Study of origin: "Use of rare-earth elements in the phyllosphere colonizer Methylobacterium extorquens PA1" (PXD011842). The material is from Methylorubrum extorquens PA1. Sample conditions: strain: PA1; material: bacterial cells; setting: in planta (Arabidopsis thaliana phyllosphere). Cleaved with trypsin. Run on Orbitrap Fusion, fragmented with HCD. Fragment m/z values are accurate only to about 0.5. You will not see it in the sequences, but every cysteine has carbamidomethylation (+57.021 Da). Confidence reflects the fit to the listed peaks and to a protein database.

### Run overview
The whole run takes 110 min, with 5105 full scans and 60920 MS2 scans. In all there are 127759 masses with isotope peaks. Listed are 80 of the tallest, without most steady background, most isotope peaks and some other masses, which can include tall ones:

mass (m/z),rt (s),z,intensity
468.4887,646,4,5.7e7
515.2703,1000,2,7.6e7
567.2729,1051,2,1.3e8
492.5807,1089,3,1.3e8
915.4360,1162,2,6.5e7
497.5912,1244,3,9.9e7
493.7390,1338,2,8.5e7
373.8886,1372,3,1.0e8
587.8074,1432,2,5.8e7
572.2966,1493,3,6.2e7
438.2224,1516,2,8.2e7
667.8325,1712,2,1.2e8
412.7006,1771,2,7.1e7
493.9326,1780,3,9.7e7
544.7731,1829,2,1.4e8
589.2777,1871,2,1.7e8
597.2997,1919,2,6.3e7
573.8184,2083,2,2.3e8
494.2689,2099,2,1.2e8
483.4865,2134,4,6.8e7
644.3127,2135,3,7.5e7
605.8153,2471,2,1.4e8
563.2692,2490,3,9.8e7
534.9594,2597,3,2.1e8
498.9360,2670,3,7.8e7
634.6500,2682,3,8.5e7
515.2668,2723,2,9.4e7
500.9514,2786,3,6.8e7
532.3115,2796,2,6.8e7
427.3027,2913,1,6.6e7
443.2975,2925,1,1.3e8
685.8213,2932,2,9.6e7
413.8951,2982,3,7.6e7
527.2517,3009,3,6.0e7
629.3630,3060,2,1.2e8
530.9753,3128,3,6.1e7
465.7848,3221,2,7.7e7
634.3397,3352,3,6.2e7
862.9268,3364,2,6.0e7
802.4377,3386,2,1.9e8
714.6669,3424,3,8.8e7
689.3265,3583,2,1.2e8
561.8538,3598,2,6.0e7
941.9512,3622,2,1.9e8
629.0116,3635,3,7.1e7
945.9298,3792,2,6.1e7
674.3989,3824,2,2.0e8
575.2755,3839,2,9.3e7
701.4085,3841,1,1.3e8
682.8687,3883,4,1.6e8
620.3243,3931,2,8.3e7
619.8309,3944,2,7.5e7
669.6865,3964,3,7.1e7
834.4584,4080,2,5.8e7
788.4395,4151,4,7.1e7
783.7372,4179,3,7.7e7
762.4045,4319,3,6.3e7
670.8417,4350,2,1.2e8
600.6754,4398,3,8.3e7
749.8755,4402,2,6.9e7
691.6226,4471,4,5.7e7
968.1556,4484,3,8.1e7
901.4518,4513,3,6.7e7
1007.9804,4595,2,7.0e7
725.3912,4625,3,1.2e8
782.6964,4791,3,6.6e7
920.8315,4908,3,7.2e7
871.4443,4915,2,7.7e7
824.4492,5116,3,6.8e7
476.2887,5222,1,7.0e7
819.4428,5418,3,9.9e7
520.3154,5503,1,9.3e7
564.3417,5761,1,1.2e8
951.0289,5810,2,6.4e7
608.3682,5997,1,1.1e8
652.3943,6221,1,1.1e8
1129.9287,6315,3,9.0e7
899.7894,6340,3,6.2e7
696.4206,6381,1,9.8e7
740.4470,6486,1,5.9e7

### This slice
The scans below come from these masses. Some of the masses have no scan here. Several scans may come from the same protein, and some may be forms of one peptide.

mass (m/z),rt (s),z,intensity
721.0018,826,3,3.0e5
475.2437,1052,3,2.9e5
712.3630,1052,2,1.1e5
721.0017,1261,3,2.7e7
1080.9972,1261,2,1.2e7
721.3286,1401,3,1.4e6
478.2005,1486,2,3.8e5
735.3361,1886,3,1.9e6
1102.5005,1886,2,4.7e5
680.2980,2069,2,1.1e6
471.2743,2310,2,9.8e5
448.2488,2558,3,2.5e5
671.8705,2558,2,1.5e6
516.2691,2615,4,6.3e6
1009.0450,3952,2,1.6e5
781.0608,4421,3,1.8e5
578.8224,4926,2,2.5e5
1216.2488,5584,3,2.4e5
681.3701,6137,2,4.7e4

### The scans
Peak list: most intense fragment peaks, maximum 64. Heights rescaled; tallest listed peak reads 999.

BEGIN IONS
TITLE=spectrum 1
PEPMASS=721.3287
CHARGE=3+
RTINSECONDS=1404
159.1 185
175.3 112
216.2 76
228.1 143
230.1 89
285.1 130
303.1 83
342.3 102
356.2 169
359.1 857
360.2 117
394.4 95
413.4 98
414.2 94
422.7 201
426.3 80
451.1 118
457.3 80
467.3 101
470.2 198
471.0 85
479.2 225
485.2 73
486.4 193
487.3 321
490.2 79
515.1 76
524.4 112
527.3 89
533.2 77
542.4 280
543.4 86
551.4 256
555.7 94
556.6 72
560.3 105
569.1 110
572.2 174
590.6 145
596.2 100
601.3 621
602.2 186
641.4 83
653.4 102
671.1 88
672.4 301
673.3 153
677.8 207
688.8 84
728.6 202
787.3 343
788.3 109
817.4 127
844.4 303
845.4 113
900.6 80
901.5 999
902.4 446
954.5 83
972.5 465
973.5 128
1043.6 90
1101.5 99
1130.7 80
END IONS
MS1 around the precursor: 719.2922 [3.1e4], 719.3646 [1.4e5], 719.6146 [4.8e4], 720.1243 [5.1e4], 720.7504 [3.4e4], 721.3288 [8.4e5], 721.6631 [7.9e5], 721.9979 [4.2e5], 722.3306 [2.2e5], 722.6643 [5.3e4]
Assignment: GSTGADTVQTNSAAGGN[Deamidated]ANQPSR - low; GSTGADTVQTNSAAGGNAN[Deamidated]QPSR - low
Source protein: Lipoprotein (BK022_06025, A0A1S1P8N2, Methylorubrum extorquens)
What each peak is (first sequence): {"175.3": "y1", "359.1": "y3", "487.3": "y4", "601.3": "y5", "672.4": "y6", "787.3": "y7", "394.4": "y7++", "844.4": "y8", "422.7": "y8++", "901.5": "y9", "972.5": "y10", "1043.6": "y11", "1130.7": "y12", "303.1": "b4", "817.4": "b9", "560.3": "b12++", "596.2": "b13++", "470.2": "y4-NH3", "954.5": "y10-H2O", "228.1": "b3-H2O", "285.1": "b4-H2O", "356.2": "b5-H2O", "572.2": "b7-H2O", "551.4": "b12-H2O++", "360.2": "y3 isotope", "602.2": "y5 isotope", "788.3": "y7 isotope", "845.4": "y8 isotope", "973.5": "y10 isotope"}

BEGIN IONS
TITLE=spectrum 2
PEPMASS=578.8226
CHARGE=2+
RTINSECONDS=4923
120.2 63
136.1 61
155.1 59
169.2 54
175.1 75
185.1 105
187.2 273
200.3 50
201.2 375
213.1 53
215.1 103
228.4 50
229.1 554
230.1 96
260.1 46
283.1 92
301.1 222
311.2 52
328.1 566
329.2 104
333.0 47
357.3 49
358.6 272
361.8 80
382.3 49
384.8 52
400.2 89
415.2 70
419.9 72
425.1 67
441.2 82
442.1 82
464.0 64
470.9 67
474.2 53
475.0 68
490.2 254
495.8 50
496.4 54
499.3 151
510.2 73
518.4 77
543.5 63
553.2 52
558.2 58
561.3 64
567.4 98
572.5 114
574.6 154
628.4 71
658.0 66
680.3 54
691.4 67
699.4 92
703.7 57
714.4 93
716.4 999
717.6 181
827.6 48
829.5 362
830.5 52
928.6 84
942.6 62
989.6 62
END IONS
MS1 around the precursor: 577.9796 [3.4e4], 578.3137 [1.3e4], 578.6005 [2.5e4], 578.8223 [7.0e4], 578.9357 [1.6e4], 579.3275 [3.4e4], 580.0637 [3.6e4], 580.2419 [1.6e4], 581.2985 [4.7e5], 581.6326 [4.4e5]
Assignment: DLVLPEPFAR - high
Source protein: Amidase (TK0001_5289, A0A2N9AX08, Methylorubrum extorquens)
What each peak is: {"175.1": "y1", "490.2": "y4", "716.4": "y6", "358.6": "y6++", "829.5": "y7", "415.2": "y7++", "928.6": "y8", "229.1": "b2", "328.1": "b3", "441.2": "b4", "301.1": "y5-H2O++", "699.4": "y6-NH3", "201.2": "a2", "717.6": "y6 isotope", "830.5": "y7 isotope"}

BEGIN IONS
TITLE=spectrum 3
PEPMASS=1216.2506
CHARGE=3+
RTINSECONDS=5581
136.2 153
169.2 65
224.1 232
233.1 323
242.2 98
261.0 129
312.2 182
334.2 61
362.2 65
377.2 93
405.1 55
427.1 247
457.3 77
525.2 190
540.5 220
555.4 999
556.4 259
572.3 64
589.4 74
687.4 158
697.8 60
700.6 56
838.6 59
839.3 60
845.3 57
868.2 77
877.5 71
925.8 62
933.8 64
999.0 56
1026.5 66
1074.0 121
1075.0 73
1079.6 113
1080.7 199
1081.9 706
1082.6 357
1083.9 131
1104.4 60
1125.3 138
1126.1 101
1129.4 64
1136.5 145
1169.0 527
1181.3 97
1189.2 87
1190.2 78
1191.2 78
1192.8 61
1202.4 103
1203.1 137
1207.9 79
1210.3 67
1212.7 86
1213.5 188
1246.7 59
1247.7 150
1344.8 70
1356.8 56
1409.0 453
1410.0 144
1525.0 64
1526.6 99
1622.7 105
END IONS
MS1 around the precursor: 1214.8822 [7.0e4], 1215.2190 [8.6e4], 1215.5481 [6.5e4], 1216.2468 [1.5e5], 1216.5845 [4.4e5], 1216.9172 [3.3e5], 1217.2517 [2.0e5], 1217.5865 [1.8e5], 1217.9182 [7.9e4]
Assignment: no reliable match

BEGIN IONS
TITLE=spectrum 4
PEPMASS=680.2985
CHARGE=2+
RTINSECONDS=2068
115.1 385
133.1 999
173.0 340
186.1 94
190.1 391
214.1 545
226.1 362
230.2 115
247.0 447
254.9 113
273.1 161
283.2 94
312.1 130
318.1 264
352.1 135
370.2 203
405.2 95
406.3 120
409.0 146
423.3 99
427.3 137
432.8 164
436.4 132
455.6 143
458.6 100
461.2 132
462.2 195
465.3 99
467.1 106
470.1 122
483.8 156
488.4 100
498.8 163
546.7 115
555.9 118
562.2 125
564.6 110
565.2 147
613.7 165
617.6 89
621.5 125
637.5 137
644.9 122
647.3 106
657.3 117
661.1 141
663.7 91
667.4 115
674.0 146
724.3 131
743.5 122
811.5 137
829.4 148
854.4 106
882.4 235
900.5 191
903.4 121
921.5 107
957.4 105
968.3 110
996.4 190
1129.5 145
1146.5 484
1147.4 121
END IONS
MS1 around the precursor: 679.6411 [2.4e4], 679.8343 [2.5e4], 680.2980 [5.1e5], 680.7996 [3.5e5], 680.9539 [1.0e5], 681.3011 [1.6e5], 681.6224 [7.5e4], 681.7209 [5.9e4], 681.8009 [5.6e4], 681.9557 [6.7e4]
Assignment: [Carbamyl]-AVPQGSGGGGSGSAGGN - medium
Source protein: Lipoprotein (BK022_06025, A0A1S1P8N2, Methylorubrum extorquens), if the peptide is right
What each peak is: {"133.1": "y1", "190.1": "y2", "247.0": "y3", "318.1": "y4", "405.2": "y5", "462.2": "y6", "1146.5": "y15", "115.1": "b1", "214.1": "b2", "811.5": "b10", "903.4": "y13-H2O", "565.2": "b6-H2O", "186.1": "a2", "283.2": "a3", "1147.4": "y15 isotope"}

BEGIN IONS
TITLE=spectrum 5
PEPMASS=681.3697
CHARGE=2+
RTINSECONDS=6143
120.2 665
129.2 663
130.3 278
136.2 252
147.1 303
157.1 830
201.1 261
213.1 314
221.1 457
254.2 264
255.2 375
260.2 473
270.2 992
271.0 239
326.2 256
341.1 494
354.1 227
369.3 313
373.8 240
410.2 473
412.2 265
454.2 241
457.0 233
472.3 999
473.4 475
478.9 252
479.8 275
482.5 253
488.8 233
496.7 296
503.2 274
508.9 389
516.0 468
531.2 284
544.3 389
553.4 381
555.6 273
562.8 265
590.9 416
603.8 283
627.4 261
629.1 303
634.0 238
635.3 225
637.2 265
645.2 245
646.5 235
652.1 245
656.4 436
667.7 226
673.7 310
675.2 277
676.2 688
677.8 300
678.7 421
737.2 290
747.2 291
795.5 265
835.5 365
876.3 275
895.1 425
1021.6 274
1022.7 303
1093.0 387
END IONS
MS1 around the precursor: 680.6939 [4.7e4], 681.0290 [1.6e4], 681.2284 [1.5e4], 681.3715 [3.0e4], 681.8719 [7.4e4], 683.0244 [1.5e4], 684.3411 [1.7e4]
Assignment: [Carbamyl]-LLASVEAYPDLK - fairly high
Source protein: LemA family protein (BK022_00730, A0A1S1P5F0, Methylorubrum extorquens)
What each peak is: {"147.1": "y1", "260.2": "y2", "472.3": "y4", "635.3": "y5", "835.5": "y7", "1021.6": "y9", "157.1": "b1", "270.2": "b2", "341.1": "b3", "656.4": "b6", "454.2": "y4-H2O", "129.2": "a1", "136.2": "immonium Y"}

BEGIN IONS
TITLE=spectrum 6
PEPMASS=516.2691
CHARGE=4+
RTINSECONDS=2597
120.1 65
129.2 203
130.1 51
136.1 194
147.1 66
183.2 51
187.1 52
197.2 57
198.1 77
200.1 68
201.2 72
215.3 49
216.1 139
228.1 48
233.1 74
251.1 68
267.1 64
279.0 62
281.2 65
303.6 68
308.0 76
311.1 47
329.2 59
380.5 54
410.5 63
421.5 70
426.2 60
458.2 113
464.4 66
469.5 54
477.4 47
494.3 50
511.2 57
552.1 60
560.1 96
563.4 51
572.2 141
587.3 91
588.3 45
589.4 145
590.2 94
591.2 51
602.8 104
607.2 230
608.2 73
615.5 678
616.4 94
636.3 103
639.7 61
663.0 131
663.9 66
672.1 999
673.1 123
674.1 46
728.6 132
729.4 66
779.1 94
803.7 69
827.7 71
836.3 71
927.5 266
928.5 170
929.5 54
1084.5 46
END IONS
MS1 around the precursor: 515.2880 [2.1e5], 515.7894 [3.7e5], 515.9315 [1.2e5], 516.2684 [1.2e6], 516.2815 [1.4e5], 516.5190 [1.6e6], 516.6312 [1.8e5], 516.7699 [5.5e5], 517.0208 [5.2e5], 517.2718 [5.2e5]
Assignment: unassigned

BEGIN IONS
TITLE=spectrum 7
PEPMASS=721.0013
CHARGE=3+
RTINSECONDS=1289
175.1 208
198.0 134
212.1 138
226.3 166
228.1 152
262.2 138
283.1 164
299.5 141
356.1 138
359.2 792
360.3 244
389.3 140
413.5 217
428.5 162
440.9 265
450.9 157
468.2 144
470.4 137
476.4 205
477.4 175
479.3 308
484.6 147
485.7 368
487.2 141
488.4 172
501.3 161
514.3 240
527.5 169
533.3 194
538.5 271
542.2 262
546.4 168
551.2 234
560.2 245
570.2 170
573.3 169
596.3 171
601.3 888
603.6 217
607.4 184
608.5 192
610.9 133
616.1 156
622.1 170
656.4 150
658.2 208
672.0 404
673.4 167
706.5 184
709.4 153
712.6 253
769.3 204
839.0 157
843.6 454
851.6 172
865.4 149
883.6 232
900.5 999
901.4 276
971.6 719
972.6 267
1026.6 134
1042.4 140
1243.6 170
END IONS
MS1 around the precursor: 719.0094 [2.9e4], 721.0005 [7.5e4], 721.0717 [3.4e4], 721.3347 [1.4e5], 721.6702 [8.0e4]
Assignment: GSTGADTVQTNSAAGGNANQPSR - high
Source protein: Lipoprotein (BK022_06025, A0A1S1P8N2, Methylorubrum extorquens)
What each peak is: {"175.1": "y1", "262.2": "y2", "359.2": "y3", "487.2": "y4", "601.3": "y5", "843.6": "y8", "900.5": "y9", "971.6": "y10", "1042.4": "y11", "1243.6": "y13", "560.2": "b12++", "228.1": "b3-H2O", "360.3": "y3 isotope", "972.6": "y10 isotope"}

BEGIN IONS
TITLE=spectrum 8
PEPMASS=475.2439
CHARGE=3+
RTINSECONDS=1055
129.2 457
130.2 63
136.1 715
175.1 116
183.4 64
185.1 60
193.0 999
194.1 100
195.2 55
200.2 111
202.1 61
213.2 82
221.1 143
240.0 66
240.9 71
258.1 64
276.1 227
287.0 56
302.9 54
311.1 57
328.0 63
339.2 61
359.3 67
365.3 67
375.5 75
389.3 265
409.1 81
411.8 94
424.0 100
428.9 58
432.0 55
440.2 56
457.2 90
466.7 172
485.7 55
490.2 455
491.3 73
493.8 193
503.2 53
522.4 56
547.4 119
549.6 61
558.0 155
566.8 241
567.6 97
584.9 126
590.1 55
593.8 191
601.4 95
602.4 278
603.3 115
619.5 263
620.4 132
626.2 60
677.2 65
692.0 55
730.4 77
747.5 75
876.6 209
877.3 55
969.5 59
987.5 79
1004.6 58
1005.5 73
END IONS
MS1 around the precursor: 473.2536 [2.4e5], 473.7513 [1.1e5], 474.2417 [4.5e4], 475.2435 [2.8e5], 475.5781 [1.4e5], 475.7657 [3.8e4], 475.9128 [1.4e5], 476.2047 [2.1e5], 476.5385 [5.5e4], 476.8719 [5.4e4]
Assignment: GYAKQEQETLTR - high
Source protein: LemA family protein (BK022_00730, A0A1S1P5F0, Methylorubrum extorquens)
What each peak is: {"175.1": "y1", "276.1": "y2", "389.3": "y3", "490.2": "y4", "619.5": "y5", "747.5": "y6", "876.6": "y7", "1004.6": "y8", "566.8": "y9++", "221.1": "b2", "677.2": "b6", "339.2": "b6++", "258.1": "y2-H2O", "601.4": "y5-H2O", "493.8": "y8-H2O++", "558.0": "y9-H2O++", "193.0": "a2", "602.4": "y10++ or y5-NH3", "136.1": "immonium Y", "491.3": "y4 isotope", "620.4": "y5 isotope"}

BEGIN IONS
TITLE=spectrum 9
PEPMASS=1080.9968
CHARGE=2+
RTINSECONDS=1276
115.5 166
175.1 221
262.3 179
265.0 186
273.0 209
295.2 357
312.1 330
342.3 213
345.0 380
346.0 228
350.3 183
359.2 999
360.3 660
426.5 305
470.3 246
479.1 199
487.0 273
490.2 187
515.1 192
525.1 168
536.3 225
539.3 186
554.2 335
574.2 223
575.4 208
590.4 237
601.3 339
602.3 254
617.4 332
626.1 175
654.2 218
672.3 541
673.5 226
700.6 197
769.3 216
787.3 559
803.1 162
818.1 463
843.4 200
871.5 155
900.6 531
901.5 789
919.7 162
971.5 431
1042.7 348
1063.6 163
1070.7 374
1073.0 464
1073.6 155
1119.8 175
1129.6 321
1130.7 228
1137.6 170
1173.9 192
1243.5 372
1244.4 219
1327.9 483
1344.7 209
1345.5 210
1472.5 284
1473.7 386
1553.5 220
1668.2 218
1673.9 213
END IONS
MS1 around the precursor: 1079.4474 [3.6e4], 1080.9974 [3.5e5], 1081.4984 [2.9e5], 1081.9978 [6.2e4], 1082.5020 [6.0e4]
Same neutral mass as scan 7, at another charge and at about the same time. The peaks in common include that scan's y2, y3, y5, y8, y9, y10, y11 and y13.
Assignment: GSTGADTVQTNSAAGGNANQPSR - high
Source protein: Lipoprotein (BK022_06025, A0A1S1P8N2, Methylorubrum extorquens)
What each peak is: {"175.1": "y1", "262.3": "y2", "359.2": "y3", "601.3": "y5", "672.3": "y6", "843.4": "y8", "900.6": "y9", "971.5": "y10", "1042.7": "y11", "1129.6": "y12", "1243.5": "y13", "1344.7": "y14", "590.4": "b7", "342.3": "y3-NH3", "470.3": "y4-NH3", "654.2": "y6-H2O", "769.3": "y7-NH3", "901.5": "b10-NH3", "1472.5": "y15 or b17-NH3", "1073.0": "prec-NH3++", "1130.7": "y12 isotope", "1244.4": "y13 isotope", "1345.5": "y14 isotope"}

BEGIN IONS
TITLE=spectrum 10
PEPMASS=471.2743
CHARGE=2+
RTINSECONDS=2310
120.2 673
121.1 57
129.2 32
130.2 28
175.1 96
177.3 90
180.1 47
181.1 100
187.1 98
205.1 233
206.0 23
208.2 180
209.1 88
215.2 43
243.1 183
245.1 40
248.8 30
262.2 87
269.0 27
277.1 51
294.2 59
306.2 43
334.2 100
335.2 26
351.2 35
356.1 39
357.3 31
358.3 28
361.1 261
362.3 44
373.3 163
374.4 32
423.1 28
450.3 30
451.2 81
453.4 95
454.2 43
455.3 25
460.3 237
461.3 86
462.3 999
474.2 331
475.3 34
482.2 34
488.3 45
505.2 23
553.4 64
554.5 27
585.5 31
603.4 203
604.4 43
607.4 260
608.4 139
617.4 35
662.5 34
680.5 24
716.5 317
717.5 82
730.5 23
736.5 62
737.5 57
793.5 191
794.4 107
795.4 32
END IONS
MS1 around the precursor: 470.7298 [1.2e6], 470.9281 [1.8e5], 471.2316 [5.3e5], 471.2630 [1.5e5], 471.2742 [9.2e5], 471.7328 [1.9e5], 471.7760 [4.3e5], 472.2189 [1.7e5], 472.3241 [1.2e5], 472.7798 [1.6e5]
Assignment: QPLEIVSR - high
Source protein: Small ribosomal subunit protein uS9 (rpsI, A9W606, Methylorubrum extorquens)
What each peak is: {"175.1": "y1", "262.2": "y2", "361.1": "y3", "474.2": "y4", "603.4": "y5", "716.5": "y6", "680.5": "b6", "245.1": "y2-NH3", "585.5": "y5-H2O", "208.2": "b2-H2O", "450.3": "b4-H2O", "451.2": "b4-NH3", "662.5": "b6-H2O", "462.3": "prec-H2O++", "362.3": "y3 isotope", "475.3": "y4 isotope", "604.4": "y5 isotope", "717.5": "y6 isotope"}

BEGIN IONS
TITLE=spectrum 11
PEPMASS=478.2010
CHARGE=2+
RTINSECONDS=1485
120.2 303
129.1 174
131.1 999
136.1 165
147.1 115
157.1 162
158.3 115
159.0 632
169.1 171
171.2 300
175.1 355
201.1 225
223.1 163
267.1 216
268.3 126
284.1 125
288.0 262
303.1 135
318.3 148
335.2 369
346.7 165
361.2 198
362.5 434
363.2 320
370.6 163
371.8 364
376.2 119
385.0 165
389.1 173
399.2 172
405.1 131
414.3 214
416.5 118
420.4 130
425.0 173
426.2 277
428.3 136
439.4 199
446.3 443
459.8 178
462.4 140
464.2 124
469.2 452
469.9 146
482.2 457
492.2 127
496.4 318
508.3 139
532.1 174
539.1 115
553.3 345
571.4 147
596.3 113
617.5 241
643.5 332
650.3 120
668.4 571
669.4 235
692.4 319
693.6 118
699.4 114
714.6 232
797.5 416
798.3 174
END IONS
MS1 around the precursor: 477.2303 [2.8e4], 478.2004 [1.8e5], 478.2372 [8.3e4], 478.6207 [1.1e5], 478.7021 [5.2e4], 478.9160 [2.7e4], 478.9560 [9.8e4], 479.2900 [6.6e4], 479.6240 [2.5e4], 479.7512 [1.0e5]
Assignment: SAEDAFCR - high
Source protein: 3',5'-cyclic-nucleotide phosphodiesterase (KEC54_22235, A0AAX3WF28, Methylorubrum extorquens)
What each peak is: {"175.1": "y1", "335.2": "y2", "482.2": "y3", "553.3": "y4", "668.4": "y5", "797.5": "y6", "399.2": "y6++", "159.0": "b2", "288.0": "b3", "157.1": "y1-H2O", "464.2": "y3-H2O", "131.1": "a2", "469.2": "prec-H2O++", "120.2": "immonium F", "669.4": "y5 isotope", "798.3": "y6 isotope"}

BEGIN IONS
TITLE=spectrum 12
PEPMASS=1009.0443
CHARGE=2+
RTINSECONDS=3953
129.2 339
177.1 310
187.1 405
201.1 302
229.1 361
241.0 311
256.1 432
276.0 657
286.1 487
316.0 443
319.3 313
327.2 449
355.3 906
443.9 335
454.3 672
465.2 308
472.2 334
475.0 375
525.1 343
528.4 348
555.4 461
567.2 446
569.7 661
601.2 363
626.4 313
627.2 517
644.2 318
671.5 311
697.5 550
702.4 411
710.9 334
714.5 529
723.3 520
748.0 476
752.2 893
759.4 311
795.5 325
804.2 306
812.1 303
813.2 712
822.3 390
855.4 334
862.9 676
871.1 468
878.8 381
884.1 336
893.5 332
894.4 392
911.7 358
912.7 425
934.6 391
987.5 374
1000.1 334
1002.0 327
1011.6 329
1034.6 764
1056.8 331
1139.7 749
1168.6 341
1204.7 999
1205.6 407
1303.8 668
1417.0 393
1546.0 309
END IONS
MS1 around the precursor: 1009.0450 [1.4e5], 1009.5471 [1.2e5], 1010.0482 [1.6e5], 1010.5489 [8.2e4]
Assignment: no reliable match

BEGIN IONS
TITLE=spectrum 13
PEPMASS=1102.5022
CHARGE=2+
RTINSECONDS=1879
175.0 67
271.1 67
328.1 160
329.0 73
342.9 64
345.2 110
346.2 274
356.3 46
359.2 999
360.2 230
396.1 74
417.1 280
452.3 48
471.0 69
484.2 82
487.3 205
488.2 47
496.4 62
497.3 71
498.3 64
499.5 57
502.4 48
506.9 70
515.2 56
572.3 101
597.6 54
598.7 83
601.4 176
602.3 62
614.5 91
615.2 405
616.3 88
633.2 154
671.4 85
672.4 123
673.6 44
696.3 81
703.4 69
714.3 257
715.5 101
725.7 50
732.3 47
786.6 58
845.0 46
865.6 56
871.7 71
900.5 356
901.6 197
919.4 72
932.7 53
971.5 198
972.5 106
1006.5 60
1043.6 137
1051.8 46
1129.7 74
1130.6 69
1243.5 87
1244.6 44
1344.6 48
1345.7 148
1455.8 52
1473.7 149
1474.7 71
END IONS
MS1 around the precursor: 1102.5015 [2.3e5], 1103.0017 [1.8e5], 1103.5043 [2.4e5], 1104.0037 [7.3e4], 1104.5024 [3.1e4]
Compared with scan 7, the neutral mass is about 43.01 Da heavier. Shared peaks include that scan's y1, y3, y4, y5, y9, y10 and y13.
Assignment: [Carbamyl]-GSTGADTVQTNSAAGGNANQPSR - fairly high
Source protein: Lipoprotein (BK022_06025, A0A1S1P8N2, Methylorubrum extorquens)
What each peak is: {"175.0": "y1", "359.2": "y3", "487.3": "y4", "601.4": "y5", "672.4": "y6", "900.5": "y9", "971.5": "y10", "1129.7": "y12", "1243.5": "y13", "346.2": "b4", "417.1": "b5", "633.2": "b7", "732.3": "b8", "1455.8": "y15-NH3", "1043.6": "y22-H2O++", "271.1": "b3-H2O", "328.1": "b4-H2O", "615.2": "b7-H2O", "714.3": "b8-H2O", "360.2": "y3 isotope", "488.2": "y4 isotope", "602.3": "y5 isotope", "616.3": "b7-H2O isotope", "715.5": "b8-H2O isotope", "901.6": "y9 isotope", "972.5": "y10 isotope", "1244.6": "y13 isotope"}

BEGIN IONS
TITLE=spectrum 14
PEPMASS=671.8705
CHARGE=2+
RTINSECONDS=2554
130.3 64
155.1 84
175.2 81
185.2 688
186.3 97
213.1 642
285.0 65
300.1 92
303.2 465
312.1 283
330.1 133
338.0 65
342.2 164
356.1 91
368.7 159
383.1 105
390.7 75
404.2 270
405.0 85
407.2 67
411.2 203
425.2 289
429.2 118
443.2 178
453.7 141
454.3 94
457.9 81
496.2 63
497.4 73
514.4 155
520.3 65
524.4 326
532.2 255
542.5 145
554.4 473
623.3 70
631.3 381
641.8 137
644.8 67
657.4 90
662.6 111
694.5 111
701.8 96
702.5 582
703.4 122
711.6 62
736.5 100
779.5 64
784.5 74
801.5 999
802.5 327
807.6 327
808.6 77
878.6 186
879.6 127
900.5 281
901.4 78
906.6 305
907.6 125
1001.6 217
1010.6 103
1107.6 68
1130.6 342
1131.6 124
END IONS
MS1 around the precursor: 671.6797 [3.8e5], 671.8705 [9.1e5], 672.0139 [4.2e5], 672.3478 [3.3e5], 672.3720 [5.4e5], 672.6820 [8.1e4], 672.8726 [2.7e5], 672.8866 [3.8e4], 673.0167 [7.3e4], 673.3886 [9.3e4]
Assignment: IVETVVAVNDQR - high
Source protein: UDP-glucose 6-dehydrogenase (BK022_05820, A0A1S1P9W5, Methylorubrum extorquens)
What each peak is: {"175.2": "y1", "303.2": "y2", "532.2": "y4", "631.3": "y5", "702.5": "y6", "801.5": "y7", "900.5": "y8", "1001.6": "y9", "1130.6": "y10", "213.1": "b2", "342.2": "b3", "443.2": "b4", "542.5": "b5", "784.5": "y7-NH3", "425.2": "b4-H2O", "524.4": "b5-H2O", "623.3": "b6-H2O", "694.5": "b7-H2O", "185.2": "a2", "514.4": "a5", "703.4": "y6 isotope", "802.5": "y7 isotope", "901.4": "y8 isotope", "1131.6": "y10 isotope"}

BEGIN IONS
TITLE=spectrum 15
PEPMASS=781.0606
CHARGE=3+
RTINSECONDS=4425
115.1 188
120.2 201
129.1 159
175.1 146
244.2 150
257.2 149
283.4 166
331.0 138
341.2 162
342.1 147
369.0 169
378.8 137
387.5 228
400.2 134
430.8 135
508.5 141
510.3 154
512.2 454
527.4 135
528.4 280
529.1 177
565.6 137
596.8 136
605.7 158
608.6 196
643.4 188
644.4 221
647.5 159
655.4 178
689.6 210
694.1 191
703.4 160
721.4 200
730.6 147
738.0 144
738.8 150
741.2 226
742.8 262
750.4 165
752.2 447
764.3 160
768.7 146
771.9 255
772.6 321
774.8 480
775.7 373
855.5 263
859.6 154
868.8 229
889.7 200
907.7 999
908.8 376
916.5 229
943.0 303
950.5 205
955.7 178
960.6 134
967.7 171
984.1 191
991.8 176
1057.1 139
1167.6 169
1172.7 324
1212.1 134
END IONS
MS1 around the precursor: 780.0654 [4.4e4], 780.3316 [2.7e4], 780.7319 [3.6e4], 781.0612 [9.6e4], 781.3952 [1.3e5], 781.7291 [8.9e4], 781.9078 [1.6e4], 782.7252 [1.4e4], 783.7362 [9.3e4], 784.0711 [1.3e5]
Assignment: AAGGEAAPTLESNSMVVLMTHVR - fairly high
Source protein: LysR family transcriptional regulator (BK022_05305, A0A1S1P8E1, Methylorubrum extorquens)
What each peak is: {"175.1": "y1", "512.2": "y4", "643.4": "y5", "378.8": "y6++", "855.5": "y7", "1172.7": "y10", "752.2": "y13++", "907.7": "y16++", "943.0": "y17++", "257.2": "b4", "510.3": "b7-H2O", "950.5": "b11-H2O", "115.1": "a2", "528.4": "b7 or b12++"}

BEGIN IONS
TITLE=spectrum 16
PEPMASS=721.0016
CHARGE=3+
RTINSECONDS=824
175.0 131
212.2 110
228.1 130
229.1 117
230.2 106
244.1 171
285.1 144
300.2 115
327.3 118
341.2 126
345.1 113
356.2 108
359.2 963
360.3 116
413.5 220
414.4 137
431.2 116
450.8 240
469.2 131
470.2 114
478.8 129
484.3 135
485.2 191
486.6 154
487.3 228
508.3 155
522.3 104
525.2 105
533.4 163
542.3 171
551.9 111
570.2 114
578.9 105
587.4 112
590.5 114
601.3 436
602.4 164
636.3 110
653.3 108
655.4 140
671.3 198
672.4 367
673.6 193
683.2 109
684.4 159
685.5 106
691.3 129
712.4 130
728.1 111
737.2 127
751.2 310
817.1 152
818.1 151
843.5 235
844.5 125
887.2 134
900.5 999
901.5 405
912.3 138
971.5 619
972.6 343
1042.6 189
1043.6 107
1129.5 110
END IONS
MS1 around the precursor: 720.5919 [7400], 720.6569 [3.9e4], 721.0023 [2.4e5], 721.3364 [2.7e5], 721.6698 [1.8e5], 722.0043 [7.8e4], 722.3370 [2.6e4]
Same precursor as scan 7, but 8 min earlier. The peaks in common include that scan's y1, y3, y4, y5, y8, y9, y10 and y11.
Assignment: GSTGADTVQTNSAAGGNANQPSR - high
Source protein: Lipoprotein (BK022_06025, A0A1S1P8N2, Methylorubrum extorquens)
What each peak is: {"175.0": "y1", "359.2": "y3", "487.3": "y4", "601.3": "y5", "672.4": "y6", "843.5": "y8", "900.5": "y9", "971.5": "y10", "1042.6": "y11", "1129.5": "y12", "737.2": "y15++", "341.2": "y3-H2O", "469.2": "y4-H2O", "655.4": "y6-NH3", "228.1": "b3-H2O", "285.1": "b4-H2O", "356.2": "b5-H2O", "671.3": "b8-H2O", "360.3": "y3 isotope", "602.4": "y5 isotope", "673.6": "y6 isotope", "844.5": "y8 isotope", "901.5": "y9 isotope", "972.6": "y10 isotope", "1043.6": "y11 isotope"}

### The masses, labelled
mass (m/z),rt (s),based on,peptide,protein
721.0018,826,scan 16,GSTGADTVQTNSAAGGNANQPSR,Lipoprotein (A0A1S1P8N2)
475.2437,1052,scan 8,GYAKQEQETLTR,LemA family protein (A0A1S1P5F0)
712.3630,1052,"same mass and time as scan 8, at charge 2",GYAKQEQETLTR,LemA family protein (A0A1S1P5F0)
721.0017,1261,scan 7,GSTGADTVQTNSAAGGNANQPSR,Lipoprotein (A0A1S1P8N2)
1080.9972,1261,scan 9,GSTGADTVQTNSAAGGNANQPSR,Lipoprotein (A0A1S1P8N2)
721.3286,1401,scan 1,GSTGADTVQTNSAAGGN[Deamidated]ANQPSR (site uncertain),Lipoprotein (A0A1S1P8N2)
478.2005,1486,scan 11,SAEDAFCR,"3',5'-cyclic-nucleotide phosphodiesterase (A0AAX3WF28)"
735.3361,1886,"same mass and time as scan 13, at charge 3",[Carbamyl]-GSTGADTVQTNSAAGGNANQPSR,Lipoprotein (A0A1S1P8N2)
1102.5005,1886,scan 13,[Carbamyl]-GSTGADTVQTNSAAGGNANQPSR,Lipoprotein (A0A1S1P8N2)
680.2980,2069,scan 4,[Carbamyl]-AVPQGSGGGGSGSAGGN (uncertain),"Lipoprotein (A0A1S1P8N2), if the peptide is right"
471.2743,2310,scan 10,QPLEIVSR,rpsI
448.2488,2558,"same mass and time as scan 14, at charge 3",IVETVVAVNDQR,UDP-glucose 6-dehydrogenase (A0A1S1P9W5)
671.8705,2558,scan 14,IVETVVAVNDQR,UDP-glucose 6-dehydrogenase (A0A1S1P9W5)
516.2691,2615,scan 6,unassigned,-
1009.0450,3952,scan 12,unassigned,-
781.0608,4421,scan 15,AAGGEAAPTLESNSMVVLMTHVR,LysR family transcriptional regulator (A0A1S1P8E1)
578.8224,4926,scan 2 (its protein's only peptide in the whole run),DLVLPEPFAR,Amidase (A0A2N9AX08) (rests on one peptide)
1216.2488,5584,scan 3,unassigned,-
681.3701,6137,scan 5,[Carbamyl]-LLASVEAYPDLK,LemA family protein (A0A1S1P5F0)

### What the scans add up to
- Scans 5 and 8: 2 peptides of LemA family protein (BK022_00730, A0A1S1P5F0, Methylorubrum extorquens). These scans cover residues 75-86 and 127-138 of its 211 residues.